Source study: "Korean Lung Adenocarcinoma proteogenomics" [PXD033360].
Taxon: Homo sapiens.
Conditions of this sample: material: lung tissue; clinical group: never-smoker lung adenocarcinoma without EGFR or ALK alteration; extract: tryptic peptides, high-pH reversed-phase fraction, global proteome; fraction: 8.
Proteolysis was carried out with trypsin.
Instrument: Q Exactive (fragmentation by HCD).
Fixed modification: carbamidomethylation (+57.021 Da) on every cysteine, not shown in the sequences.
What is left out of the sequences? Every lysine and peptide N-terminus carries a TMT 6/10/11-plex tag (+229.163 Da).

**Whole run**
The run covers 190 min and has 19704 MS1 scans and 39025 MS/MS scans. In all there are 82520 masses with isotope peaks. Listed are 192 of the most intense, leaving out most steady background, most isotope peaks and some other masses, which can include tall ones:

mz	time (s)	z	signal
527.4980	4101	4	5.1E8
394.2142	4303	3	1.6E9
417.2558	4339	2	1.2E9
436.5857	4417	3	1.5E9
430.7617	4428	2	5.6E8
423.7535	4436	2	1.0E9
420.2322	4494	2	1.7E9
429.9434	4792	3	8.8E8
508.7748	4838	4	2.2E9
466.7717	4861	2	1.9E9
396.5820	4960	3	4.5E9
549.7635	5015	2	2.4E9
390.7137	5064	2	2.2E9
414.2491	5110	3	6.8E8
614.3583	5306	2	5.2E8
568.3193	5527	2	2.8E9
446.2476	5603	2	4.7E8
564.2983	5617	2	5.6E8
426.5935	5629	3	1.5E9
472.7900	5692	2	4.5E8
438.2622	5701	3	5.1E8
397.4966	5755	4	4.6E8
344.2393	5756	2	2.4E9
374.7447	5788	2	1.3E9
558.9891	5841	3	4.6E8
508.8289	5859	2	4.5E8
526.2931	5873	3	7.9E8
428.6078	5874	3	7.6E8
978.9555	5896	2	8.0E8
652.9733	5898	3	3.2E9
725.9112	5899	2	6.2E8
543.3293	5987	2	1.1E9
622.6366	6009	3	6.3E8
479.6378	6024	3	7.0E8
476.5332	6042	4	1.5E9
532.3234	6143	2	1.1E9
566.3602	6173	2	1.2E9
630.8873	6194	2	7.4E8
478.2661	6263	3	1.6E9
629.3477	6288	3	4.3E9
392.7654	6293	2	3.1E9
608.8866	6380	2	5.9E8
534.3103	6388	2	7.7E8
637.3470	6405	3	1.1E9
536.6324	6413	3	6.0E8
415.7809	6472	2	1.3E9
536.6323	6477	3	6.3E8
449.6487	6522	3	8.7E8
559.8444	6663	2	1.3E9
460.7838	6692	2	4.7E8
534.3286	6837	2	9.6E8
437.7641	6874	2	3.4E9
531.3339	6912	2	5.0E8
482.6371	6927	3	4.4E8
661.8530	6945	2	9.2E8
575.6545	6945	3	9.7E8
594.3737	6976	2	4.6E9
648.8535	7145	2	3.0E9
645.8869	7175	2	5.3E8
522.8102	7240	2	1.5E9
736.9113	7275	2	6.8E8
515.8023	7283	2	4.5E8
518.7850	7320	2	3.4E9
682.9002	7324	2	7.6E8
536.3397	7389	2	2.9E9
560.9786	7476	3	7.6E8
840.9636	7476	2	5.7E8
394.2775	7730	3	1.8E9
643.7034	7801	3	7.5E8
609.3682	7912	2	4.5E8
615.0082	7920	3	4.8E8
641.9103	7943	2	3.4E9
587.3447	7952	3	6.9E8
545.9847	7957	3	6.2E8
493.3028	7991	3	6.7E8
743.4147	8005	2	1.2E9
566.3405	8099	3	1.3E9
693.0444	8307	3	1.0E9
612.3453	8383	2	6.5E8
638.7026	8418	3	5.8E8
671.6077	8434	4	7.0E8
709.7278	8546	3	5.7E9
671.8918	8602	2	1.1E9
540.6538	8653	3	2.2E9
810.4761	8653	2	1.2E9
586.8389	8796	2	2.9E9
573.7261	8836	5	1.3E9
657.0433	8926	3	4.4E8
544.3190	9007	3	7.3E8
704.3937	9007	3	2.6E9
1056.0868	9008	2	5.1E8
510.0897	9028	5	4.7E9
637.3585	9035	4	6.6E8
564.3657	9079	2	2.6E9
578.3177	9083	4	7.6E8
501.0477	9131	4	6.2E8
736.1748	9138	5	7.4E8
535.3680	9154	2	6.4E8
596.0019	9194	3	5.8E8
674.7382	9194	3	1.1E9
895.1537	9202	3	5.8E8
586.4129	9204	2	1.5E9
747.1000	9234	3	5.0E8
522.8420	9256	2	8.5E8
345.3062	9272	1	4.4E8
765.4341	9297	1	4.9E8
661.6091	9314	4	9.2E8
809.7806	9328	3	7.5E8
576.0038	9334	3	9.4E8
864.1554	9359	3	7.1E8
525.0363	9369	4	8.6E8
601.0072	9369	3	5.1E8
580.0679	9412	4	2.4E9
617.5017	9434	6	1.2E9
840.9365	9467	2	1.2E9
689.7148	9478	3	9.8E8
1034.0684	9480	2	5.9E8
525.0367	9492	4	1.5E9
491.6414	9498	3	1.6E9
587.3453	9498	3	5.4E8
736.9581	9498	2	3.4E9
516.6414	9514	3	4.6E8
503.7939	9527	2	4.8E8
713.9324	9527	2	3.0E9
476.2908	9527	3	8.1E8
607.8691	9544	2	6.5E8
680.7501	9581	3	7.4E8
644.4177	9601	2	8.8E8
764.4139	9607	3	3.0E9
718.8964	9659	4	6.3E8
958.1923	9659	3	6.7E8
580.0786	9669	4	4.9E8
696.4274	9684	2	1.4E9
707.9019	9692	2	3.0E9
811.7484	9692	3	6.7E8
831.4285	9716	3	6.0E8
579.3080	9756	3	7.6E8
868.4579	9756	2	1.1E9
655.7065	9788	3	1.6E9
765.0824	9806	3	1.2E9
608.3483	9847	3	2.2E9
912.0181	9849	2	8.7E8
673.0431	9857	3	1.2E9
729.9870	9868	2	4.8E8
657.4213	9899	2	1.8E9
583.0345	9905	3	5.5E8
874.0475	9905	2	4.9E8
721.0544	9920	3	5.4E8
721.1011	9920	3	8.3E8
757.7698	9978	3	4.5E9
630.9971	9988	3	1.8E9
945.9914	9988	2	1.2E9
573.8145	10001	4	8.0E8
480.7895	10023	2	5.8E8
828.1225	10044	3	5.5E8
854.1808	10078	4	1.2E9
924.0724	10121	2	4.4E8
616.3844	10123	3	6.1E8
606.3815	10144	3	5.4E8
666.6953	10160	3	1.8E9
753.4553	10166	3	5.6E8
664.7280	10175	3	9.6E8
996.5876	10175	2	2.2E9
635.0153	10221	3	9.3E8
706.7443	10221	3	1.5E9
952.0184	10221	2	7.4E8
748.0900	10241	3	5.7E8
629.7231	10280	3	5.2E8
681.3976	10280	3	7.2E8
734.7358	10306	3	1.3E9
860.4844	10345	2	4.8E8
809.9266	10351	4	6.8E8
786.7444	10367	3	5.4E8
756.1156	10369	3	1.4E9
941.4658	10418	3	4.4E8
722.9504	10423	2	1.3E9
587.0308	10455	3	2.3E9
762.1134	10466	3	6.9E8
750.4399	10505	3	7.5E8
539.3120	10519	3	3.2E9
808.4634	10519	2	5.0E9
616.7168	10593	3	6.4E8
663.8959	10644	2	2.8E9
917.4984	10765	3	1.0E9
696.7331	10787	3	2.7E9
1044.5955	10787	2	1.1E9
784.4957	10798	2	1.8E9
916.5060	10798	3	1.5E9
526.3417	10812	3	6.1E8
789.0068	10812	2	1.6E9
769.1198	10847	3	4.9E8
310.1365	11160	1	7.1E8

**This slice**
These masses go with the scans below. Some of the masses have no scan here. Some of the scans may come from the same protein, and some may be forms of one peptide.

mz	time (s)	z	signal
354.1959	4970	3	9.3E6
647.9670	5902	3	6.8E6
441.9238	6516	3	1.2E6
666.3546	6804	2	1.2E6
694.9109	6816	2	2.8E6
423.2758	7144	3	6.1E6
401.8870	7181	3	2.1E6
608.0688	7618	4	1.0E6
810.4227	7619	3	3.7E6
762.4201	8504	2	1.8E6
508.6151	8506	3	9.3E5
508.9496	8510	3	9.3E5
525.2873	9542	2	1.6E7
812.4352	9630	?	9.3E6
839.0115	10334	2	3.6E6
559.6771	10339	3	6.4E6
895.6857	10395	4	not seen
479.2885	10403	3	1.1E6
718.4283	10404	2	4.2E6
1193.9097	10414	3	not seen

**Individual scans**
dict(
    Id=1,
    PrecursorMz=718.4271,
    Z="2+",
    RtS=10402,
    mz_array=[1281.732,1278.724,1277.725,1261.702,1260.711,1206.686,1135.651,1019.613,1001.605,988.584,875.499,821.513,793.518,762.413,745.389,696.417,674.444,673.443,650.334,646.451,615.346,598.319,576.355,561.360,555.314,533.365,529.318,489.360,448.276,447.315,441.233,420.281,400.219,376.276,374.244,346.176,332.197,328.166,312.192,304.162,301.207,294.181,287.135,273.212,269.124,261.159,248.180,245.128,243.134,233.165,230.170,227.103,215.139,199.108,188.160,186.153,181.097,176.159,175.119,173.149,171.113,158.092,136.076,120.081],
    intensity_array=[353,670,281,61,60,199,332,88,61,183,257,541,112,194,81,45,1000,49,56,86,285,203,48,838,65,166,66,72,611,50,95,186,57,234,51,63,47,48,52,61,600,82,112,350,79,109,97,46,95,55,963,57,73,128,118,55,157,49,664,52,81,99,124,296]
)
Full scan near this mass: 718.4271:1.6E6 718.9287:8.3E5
Assigned peaks: y_1 175.119; y_2 304.162; y_5 615.346; y_6 762.413; y_7 875.499; y_8 988.584; y_9 1135.651; b_1 301.207; b_2 448.276; b_3 561.360; b_4 674.444; b_5 821.513; b_7 1019.613; y_1-NH3 158.092; y_2-NH3 287.135; y_3-NH3 400.219; y_5-NH3 598.319; y_6-NH3 745.389; b_7-H2O 1001.605; a_1 273.212; a_2 420.281; a_3 533.365; a_4 646.451; a_5 793.518; PT-CO internal 171.113; PT-H2O internal 181.097; PT internal 199.108; TI internal 215.139; FL-CO internal 233.165; IE internal 243.134; FP internal 245.128; FL internal 261.159; PTI-H2O internal 294.181; PTI internal 312.192; FPT-H2O internal 328.166; FPT internal 346.176; FLL internal 374.244; PTIE internal 441.233; imm(F) 120.081; tag ion 230.170
Plausible peptides:
- AFLLFPTIER (prob. 99%)
From: Lipid droplet-associated hydrolase (LDAH, Q9H6V9)

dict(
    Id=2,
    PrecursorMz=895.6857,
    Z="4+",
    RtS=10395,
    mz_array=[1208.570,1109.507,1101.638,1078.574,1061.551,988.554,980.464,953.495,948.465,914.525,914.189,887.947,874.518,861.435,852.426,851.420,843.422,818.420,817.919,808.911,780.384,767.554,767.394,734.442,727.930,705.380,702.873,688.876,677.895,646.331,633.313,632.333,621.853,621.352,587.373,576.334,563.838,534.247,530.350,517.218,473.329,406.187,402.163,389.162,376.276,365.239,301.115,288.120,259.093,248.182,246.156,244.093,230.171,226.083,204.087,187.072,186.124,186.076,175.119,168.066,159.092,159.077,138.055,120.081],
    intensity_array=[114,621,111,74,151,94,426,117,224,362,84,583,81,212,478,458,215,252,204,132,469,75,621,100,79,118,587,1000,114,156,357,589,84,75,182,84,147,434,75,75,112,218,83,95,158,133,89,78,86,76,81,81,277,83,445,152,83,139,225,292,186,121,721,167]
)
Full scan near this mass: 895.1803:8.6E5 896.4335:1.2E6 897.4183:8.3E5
Assigned peaks: y_1 175.119; y_2 246.156; y_3 406.187; y_4 534.247; y_5 633.313; y_6 780.384; y_7 851.420; y_8 980.464; y_9 1109.507; b_3 576.334; b_4 705.380; b_6 948.465; b_7 1061.551; y_3-NH3 389.162; y_4-NH3 517.218; TGE internal 288.120; GEN internal 301.115; TGEN internal 402.163; imm(F) 120.081; tag ion 230.171; y_7 isotope 852.426
Plausible peptides:
- FAQENELM(ox)FLETSALTGENVEEAFVQCAR via the M+1 peak (prob. 85%)
From: Ras-related protein Rab-4A (RAB4A, P20338)

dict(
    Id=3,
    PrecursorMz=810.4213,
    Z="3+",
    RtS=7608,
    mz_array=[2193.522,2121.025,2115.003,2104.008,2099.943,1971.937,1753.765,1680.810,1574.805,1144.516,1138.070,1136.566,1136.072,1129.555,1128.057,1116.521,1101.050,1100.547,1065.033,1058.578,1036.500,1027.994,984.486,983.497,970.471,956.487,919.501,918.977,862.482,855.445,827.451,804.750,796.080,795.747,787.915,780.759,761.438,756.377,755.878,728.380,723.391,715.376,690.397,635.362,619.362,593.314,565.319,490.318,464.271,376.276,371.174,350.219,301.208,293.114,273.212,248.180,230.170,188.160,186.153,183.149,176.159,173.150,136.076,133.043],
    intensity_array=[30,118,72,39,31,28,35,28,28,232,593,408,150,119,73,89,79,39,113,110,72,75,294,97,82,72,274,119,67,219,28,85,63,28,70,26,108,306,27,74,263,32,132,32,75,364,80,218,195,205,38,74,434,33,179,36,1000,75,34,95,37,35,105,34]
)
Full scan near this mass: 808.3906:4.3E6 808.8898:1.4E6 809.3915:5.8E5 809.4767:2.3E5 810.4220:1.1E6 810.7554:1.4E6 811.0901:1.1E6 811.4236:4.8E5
Assigned peaks: y_1 376.276; y_2 490.318; y_3 619.362; y_4 690.397; y_5 761.438; y_6 862.482; y_7 919.501; y_11++ 723.391; y_12 1574.805; y_12++ 787.915; y_14++ 918.977; y_15++ 983.497; y_16++ 1065.033; b_1 301.208; b_2 464.271; b_3 593.314; b_4 756.377; b_5 855.445; b_6 984.486; b_7 1144.516; b_10++ 755.878; b_15++ 970.471; y_8-NH3 1058.578; a_1 273.212; a_3 565.319; a_4 728.380; a_5 827.451; a_6 956.487; a_7 1116.521; precursor-NH3+++ 804.750; YE internal 293.114; CPI internal 371.174; imm(C(cam)) 133.043; imm(Y) 136.076; tag ion 230.170
Plausible peptides:
- AYEYVECPIRGTAAENK (prob. 99%)
From: Holocytochrome c-type synthase (HCCS, P53701)

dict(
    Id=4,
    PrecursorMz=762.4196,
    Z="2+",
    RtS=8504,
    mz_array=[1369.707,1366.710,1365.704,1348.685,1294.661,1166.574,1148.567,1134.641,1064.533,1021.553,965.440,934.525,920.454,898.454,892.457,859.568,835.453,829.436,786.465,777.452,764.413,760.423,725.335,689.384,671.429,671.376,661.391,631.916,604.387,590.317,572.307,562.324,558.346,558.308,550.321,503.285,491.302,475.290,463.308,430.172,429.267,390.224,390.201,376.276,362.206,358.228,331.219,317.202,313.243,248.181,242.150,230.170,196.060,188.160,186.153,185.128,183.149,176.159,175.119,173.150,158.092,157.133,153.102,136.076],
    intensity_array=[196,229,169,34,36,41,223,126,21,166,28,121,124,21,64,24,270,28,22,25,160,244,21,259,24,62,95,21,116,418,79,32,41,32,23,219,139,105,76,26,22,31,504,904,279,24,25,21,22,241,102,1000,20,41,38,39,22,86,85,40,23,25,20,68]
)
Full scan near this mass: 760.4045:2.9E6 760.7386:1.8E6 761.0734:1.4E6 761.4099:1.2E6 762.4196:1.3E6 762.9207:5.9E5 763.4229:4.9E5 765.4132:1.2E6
Assigned peaks: y_1 376.276; y_2 491.302; y_3 604.387; y_4 764.413; y_5 835.453; y_6 934.525; y_7 1021.553; y_8 1134.641; b_1 390.201; b_2 503.285; b_3 590.317; b_4 689.384; b_5 760.423; b_6 920.454; b_8 1148.567; b_3-H2O 572.307; b_4-H2O 671.376; a_1 362.206; a_2 475.290; a_3 562.324; a_4 661.391; a_6 892.457; tag ion 230.170
Plausible peptides:
- CLSVACLDK (prob. 99%)
From: Heat shock factor protein 1 (HSF1, Q00613)

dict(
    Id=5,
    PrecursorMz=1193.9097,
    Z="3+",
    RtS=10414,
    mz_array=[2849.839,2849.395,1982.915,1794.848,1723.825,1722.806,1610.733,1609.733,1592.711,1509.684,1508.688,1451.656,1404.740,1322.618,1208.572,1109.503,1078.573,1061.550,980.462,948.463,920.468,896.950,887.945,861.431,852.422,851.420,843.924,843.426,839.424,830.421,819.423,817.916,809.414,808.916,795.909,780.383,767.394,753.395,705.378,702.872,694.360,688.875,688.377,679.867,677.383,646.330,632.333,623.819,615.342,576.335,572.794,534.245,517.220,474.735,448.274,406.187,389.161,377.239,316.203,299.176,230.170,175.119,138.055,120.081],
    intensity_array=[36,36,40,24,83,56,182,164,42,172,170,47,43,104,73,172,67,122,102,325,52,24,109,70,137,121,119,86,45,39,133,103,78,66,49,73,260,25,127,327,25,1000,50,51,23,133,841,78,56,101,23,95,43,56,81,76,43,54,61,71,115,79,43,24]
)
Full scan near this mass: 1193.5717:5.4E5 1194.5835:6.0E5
Assigned peaks: y_1 175.119; y_3 406.187; y_4 534.245; y_6 780.383; y_7 851.420; y_8 980.462; y_9 1109.503; y_11 1322.618; y_12 1451.656; y_13 1508.688; y_14 1609.733; y_15 1722.806; b_1 377.239; b_2 448.274; b_3 576.335; b_4 705.378; b_5 819.423; b_6 948.463; b_7 1061.550; b_8 1208.572; y_3-NH3 389.161; y_4-NH3 517.220; y_14-NH3 1592.711; b_10-CH4SO 1404.740; a_4 677.383; a_6 920.468; imm(F) 120.081; tag ion 230.170; y_7 isotope 852.422; y_13 isotope 1509.684; y_14 isotope 1610.733
Plausible peptides:
- FAQENELM(ox)FLETSALTGENVEEAFVQCAR via the M+1 peak (prob. 99%)
From: Ras-related protein Rab-4A (RAB4A, P20338)

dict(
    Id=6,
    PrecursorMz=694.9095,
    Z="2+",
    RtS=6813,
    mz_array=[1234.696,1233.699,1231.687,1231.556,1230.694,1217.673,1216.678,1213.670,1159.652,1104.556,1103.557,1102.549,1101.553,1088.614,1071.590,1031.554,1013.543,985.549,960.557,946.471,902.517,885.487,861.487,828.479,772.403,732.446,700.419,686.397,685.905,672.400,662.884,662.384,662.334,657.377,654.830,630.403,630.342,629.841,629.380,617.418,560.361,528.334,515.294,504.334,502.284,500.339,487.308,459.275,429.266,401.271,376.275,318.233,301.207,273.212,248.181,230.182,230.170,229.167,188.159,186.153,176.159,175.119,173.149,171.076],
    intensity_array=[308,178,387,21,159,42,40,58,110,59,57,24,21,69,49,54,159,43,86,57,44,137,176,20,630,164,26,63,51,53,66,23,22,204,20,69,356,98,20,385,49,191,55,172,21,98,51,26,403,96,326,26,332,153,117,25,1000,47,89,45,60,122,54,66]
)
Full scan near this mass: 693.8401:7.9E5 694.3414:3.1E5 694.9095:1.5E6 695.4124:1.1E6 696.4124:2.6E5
Assigned peaks: y_1 376.275; y_2 504.334; y_3 617.418; y_4 732.446; y_5 861.487; y_6 960.557; y_7 1088.614; b_1 301.207; b_2 429.266; b_3 528.334; b_4 657.377; b_5 772.403; b_6 885.487; b_7 1013.543; y_2-NH3 487.308; y_7-NH3 1071.590; a_1 273.212; a_2 401.271; a_3 500.339; a_4 629.380; a_7 985.549; precursor-H2O++ 685.905; precursor-NH3++ 686.397; tag ion 230.170
Plausible peptides:
- AQVEDLQK (prob. 99%)
From: Protein Hook homolog 2 (HOOK2, Q96ED9)

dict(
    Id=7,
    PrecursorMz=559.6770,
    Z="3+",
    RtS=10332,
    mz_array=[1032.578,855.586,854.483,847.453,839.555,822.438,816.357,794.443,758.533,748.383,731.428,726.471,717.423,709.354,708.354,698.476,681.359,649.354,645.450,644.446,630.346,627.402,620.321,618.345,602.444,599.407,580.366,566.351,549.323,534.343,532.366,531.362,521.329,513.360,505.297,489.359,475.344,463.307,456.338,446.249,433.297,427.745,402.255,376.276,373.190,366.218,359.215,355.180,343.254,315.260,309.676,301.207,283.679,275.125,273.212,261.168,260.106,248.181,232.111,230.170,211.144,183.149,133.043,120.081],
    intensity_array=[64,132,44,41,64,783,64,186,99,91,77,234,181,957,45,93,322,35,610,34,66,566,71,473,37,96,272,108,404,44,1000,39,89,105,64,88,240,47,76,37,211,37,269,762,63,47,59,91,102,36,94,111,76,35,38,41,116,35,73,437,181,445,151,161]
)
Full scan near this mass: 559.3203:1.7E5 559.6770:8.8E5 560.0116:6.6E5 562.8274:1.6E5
Assigned peaks: y_1 376.276; y_2 475.344; y_3 532.366; y_4 645.450; y_5 758.533; y_6 855.586; b_1 301.207; b_2 402.255; b_3 549.323; b_4 709.354; b_5 822.438; b_7 1032.578; a_1 273.212; a_3 521.329; a_4 681.359; a_5 794.443; LP-CO internal 183.149; LP internal 211.144; imm(F) 120.081; imm(C(cam)) 133.043; tag ion 230.170
Plausible peptides:
- ATFCLPILGVK (prob. 99%)
From: Ribosome biogenesis protein NSA2 homolog (NSA2, O95478)
Likely co-fragmented peptide: LLGNVLVCVLAHHFGK/4 at m/z 559.59, with y_2 433.297; b_2 456.338; b_3 513.360; y_3 580.366; b_4 627.402; y_4 717.423; b_5 726.471; b_6 839.555; y_5 854.483

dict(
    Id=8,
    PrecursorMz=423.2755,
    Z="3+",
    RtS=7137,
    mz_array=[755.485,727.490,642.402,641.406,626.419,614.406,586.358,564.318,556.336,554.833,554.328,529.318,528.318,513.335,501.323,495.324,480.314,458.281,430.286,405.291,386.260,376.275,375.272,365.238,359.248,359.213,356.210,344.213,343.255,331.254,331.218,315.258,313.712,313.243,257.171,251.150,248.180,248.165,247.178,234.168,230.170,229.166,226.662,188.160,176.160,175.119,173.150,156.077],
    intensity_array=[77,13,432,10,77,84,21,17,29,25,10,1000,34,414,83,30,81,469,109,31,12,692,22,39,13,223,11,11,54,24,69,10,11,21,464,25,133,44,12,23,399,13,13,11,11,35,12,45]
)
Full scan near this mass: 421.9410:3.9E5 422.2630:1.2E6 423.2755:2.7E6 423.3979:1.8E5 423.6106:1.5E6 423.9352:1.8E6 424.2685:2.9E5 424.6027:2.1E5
Assigned peaks: y_1 376.275; y_2 513.335; y_2++ 257.171; y_3 626.419; y_3++ 313.712; b_1 359.213; b_2 458.281; b_3 529.318; b_4 642.402; b_5 755.485; y_1-NH3 359.248; y_2-H2O 495.324; a_1 331.218; a_2 430.286; a_3 501.323; a_4 614.406; a_5 727.490; LH internal 251.150; tag ion 230.170
Plausible peptides:
- EVALLHK (prob. 95%)
From: UV radiation resistance-associated gene protein (UVRAG, Q9P2Y5)

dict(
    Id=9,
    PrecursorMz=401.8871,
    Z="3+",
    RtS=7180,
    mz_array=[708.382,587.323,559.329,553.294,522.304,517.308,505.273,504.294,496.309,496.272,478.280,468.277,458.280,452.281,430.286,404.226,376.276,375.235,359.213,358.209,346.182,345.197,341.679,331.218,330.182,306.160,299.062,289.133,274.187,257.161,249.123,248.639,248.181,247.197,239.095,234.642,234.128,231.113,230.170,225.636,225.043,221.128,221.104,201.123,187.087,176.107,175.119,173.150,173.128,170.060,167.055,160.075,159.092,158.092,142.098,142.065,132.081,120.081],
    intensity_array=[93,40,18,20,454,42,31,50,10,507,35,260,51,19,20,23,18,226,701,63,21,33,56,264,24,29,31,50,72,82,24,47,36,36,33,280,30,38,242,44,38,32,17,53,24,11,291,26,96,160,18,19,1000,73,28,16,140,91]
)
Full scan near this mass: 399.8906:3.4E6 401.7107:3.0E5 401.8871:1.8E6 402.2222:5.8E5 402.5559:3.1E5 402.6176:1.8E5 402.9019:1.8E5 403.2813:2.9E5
Assigned peaks: y_1 175.119; y_2 274.187; y_3 375.235; y_4 522.304; y_5 708.382; b_1 359.213; b_2 496.272; b_2++ 248.639; b_3++ 341.679; y_1-NH3 158.092; y_2-NH3 257.161; y_3-NH3 358.209; y_4-H2O 504.294; y_4-NH3 505.273; y_5-NH3++ 346.182; a_1 331.218; a_2 468.277; TV-CO internal 173.128; TV internal 201.123; FT-CO internal 221.128; FT-H2O internal 231.113; FT internal 249.123; imm(F) 120.081; imm(W) 159.092; tag ion 230.170
Plausible peptides:
- EHWFTVR (prob. 99%)
From: Ataxin-3 (ATXN3, P54252)

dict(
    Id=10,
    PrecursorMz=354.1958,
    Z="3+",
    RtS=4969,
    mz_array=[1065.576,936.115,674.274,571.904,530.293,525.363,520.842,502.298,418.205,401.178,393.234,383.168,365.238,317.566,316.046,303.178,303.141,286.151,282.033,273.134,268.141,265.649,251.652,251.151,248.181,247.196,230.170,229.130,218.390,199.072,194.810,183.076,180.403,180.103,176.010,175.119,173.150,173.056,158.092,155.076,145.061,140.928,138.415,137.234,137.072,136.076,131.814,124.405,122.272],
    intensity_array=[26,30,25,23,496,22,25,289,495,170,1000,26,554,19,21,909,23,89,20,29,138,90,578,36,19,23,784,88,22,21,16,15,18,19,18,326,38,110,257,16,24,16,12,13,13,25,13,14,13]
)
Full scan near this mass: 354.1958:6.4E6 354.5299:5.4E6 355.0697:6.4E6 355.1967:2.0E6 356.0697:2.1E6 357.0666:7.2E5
Assigned peaks: y_1 175.119; y_3 303.178; y_4 418.205; b_1 393.234; b_2 530.293; b_2++ 265.649; y_1-NH3 158.092; y_2-NH3 229.130; y_3-NH3 286.151; y_4-NH3 401.178; a_1 365.238; a_2 502.298; DG-CO internal 145.061; DG internal 173.056; HI internal 251.151; imm(Y) 136.076; tag ion 230.170
Plausible peptides:
- YHIDGAR (prob. 95%)
From: Lymphocyte cytosolic protein 2 (LCP2, Q13094)

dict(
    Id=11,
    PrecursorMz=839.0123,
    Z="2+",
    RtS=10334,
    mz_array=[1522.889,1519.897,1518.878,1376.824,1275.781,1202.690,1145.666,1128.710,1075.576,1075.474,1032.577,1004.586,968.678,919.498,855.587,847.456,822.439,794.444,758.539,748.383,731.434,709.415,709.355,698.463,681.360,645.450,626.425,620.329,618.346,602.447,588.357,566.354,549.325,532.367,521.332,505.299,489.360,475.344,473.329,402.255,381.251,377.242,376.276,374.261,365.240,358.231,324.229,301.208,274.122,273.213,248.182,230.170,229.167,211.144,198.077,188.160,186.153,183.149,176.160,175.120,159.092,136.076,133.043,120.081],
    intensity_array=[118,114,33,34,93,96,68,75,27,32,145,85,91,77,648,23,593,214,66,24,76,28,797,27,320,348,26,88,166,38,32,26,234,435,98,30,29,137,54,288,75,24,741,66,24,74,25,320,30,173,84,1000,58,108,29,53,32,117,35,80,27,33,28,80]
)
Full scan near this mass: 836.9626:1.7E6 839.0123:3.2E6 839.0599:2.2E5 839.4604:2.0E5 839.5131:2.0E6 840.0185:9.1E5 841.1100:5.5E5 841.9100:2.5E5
Same neutral mass as scan 7, in a different charge state and at about the same time. Shared peaks include that scan's b_5, b_7, y_1, y_2, y_3, y_4, y_5 and y_6.
Assigned peaks: y_1 376.276; y_2 475.344; y_3 532.367; y_4 645.450; y_5 758.539; y_6 855.587; y_7 968.678; y_8 1128.710; y_9 1275.781; y_10 1376.824; b_1 301.208; b_2 402.255; b_3 549.325; b_4 709.355; b_5 822.439; b_6 919.498; b_7 1032.577; b_8 1145.666; b_9 1202.690; a_1 273.213; a_2 374.261; a_3 521.332; a_4 681.360; a_5 794.444; a_7 1004.586; LP-CO internal 183.149; LP internal 211.144; CL internal 274.122; LPI internal 324.229; PILG internal 381.251; imm(F) 120.081; imm(C(cam)) 133.043; tag ion 230.170
Plausible peptides:
- ATFCLPILGVK (prob. 99%)
From: Ribosome biogenesis protein NSA2 homolog (NSA2, O95478)

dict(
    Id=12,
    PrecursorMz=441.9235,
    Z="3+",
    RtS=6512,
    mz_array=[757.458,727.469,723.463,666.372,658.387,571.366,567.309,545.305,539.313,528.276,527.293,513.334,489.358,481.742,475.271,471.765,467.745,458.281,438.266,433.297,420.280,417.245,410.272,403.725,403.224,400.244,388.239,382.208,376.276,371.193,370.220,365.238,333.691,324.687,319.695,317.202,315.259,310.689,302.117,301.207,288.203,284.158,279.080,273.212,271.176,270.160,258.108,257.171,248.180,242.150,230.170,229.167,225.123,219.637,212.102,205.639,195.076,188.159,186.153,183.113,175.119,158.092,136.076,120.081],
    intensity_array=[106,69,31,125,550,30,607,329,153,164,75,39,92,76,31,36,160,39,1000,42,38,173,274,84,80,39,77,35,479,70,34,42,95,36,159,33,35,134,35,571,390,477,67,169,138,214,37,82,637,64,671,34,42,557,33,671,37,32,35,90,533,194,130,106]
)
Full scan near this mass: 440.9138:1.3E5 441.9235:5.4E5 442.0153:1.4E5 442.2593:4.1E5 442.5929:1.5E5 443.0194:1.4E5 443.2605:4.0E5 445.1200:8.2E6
Assigned peaks: y_1 175.119; y_2 288.203; y_3 417.245; y_4 545.305; y_5 658.387; y_6 757.458; b_1 301.207; b_2 438.266; b_2++ 219.637; b_3 567.309; b_3++ 284.158; b_4 666.372; b_4++ 333.691; y_1-NH3 158.092; y_2-NH3 271.176; y_4-H2O 527.293; y_4-NH3 528.276; b_4-H2O++ 324.687; a_1 273.212; a_2 410.272; a_3 539.313; LQ internal 242.150; QE internal 258.108; LQE internal 371.193; tag ion 230.170
Plausible peptides:
- AHEVLQELR (prob. 99%)
From: F-box only protein 28 (FBXO28, Q9NVF7)

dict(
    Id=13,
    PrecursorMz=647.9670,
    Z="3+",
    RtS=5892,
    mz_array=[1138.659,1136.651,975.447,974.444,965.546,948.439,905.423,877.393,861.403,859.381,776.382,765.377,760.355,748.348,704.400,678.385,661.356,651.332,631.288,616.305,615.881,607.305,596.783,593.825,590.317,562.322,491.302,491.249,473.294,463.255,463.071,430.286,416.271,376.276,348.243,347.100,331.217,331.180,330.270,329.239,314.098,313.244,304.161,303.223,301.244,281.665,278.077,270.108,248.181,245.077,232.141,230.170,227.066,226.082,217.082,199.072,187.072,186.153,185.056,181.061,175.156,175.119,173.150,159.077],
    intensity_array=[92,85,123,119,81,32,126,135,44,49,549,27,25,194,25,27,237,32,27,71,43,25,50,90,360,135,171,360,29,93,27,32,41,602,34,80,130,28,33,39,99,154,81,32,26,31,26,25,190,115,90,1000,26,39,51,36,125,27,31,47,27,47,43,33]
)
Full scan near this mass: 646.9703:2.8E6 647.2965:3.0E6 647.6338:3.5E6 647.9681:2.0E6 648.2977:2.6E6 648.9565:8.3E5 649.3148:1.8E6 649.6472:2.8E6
Assigned peaks: -
Plausible peptides: not identified

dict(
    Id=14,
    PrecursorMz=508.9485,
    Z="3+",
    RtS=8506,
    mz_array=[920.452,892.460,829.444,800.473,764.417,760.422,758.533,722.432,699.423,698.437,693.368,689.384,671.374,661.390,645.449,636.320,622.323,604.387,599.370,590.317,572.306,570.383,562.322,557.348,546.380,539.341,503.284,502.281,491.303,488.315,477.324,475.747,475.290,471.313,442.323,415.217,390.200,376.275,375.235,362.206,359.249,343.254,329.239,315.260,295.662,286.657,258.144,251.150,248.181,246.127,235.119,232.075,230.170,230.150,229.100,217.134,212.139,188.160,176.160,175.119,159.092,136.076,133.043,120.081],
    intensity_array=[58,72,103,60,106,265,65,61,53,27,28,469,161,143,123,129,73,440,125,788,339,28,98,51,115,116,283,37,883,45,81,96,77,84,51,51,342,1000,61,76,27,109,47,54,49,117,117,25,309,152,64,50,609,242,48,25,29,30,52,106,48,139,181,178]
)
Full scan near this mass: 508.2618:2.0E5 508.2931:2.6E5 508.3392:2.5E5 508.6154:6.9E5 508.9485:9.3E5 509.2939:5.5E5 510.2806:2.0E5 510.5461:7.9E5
Assigned peaks: y_1 376.275; y_2 491.303; y_3 604.387; y_4 764.417; b_1 390.200; b_2 503.284; b_3 590.317; b_4 689.384; b_5 760.422; b_6 920.452; y_1-NH3 359.249; b_3-H2O 572.306; b_4-H2O 671.374; a_1 362.206; a_2 475.290; a_3 562.322; a_4 661.390; a_6 892.460; AC internal 232.075; SVA internal 258.144; imm(C(cam)) 133.043; tag ion 230.170
Plausible peptides:
- CLSVACLDK via the M+1 peak (prob. 99%)
From: Heat shock factor protein 1 (HSF1, Q00613)

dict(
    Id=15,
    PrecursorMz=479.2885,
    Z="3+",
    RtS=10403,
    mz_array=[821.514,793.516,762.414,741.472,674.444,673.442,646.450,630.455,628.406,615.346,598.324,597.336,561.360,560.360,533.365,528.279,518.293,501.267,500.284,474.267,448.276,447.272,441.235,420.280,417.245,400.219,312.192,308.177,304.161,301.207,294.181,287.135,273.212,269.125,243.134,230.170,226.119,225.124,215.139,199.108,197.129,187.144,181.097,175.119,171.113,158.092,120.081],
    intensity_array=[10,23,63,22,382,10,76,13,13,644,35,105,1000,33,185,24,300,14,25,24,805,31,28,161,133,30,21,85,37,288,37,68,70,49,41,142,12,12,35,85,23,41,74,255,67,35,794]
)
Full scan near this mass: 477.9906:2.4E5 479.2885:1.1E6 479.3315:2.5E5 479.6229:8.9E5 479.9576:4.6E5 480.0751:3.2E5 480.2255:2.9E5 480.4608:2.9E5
Same neutral mass as scan 1, in a different charge state and at about the same time. Recurring here: scan 1's b_2, b_3, b_4, b_5, y_1, y_2, y_5 and y_6.
Assigned peaks: y_1 175.119; y_2 304.161; y_3 417.245; y_4 518.293; y_5 615.346; y_5++ 308.177; y_6 762.414; b_1 301.207; b_2 448.276; b_3 561.360; b_4 674.444; b_5 821.514; y_1-NH3 158.092; y_2-NH3 287.135; y_3-NH3 400.219; y_4-H2O 500.284; y_4-NH3 501.267; y_5-H2O 597.336; y_5-NH3 598.324; a_1 273.212; a_2 420.280; a_3 533.365; a_4 646.450; a_5 793.516; PT-CO internal 171.113; PT-H2O internal 181.097; TI-CO internal 187.144; TI-H2O internal 197.129; PT internal 199.108; TI internal 215.139; IE-H2O internal 225.124; IE internal 243.134; PTI-H2O internal 294.181; PTI internal 312.192; PTIE internal 441.235; imm(F) 120.081; tag ion 230.170
Plausible peptides:
- AFLLFPTIER (prob. 99%)
From: Lipid droplet-associated hydrolase (LDAH, Q9H6V9)

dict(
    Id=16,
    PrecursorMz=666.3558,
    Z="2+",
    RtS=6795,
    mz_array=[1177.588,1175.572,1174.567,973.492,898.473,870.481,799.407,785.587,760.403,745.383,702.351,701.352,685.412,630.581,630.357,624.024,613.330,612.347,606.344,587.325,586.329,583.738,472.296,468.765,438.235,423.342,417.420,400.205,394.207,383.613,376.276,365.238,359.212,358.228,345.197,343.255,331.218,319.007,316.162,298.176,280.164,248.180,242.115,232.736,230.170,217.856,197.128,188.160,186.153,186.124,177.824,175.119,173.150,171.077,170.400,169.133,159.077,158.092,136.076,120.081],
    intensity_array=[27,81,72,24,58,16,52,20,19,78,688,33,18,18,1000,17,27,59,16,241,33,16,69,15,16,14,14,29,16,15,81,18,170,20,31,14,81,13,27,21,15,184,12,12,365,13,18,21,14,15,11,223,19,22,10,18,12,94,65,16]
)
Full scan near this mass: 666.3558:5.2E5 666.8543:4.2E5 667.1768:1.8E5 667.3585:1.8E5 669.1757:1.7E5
Assigned peaks: y_1 175.119; y_6 630.357; y_7 745.383; y_9 973.492; b_1 359.212; b_2 472.296; b_3 587.325; b_4 702.351; b_5 799.407; b_6 898.473; y_1-NH3 158.092; y_3-NH3 316.162; y_6-H2O 612.347; y_6-NH3 613.330; a_1 331.218; a_6 870.481; SA internal 159.077; PV-CO internal 169.133; PV internal 197.128; PVT-H2O internal 280.164; PVT internal 298.176; tag ion 230.170
Plausible peptides:
- ELDDPVTSAR (prob. 99%)
From: Arf-GAP with Rho-GAP domain, ANK repeat and PH domain-containing protein 3 (ARAP3, Q8WWN8)

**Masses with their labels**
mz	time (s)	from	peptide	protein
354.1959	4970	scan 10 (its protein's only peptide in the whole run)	YHIDGAR	LCP2 (rests on one peptide)
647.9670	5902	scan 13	unknown	-
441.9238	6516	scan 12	AHEVLQELR	FBXO28
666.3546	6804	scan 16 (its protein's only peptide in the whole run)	ELDDPVTSAR	ARAP3 (rests on one peptide)
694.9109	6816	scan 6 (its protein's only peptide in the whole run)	AQVEDLQK	HOOK2 (rests on one peptide)
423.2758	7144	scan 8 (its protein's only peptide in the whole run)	EVALLHK	UVRAG (rests on one peptide)
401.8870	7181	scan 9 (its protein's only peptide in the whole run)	EHWFTVR	ATXN3 (rests on one peptide)
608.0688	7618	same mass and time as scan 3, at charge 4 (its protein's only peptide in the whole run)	AYEYVECPIRGTAAENK	HCCS (rests on one peptide)
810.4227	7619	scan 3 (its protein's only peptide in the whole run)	AYEYVECPIRGTAAENK	HCCS (rests on one peptide)
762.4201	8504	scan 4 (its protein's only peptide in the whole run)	CLSVACLDK	HSF1 (rests on one peptide)
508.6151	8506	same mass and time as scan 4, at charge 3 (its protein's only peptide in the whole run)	CLSVACLDK	HSF1 (rests on one peptide)
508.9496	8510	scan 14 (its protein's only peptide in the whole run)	CLSVACLDK via the M+1 peak	HSF1 (rests on one peptide)
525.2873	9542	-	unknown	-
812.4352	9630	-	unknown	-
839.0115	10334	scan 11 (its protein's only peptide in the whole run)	ATFCLPILGVK	NSA2 (rests on one peptide)
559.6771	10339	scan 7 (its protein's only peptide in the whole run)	ATFCLPILGVK	NSA2 (rests on one peptide)
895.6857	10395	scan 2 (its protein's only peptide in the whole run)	FAQENELM(ox)FLETSALTGENVEEAFVQCAR via the M+1 peak	RAB4A (rests on one peptide)
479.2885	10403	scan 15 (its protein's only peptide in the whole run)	AFLLFPTIER	LDAH (rests on one peptide)
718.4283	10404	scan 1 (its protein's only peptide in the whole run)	AFLLFPTIER	LDAH (rests on one peptide)
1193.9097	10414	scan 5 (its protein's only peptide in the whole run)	FAQENELM(ox)FLETSALTGENVEEAFVQCAR via the M+1 peak	RAB4A (rests on one peptide)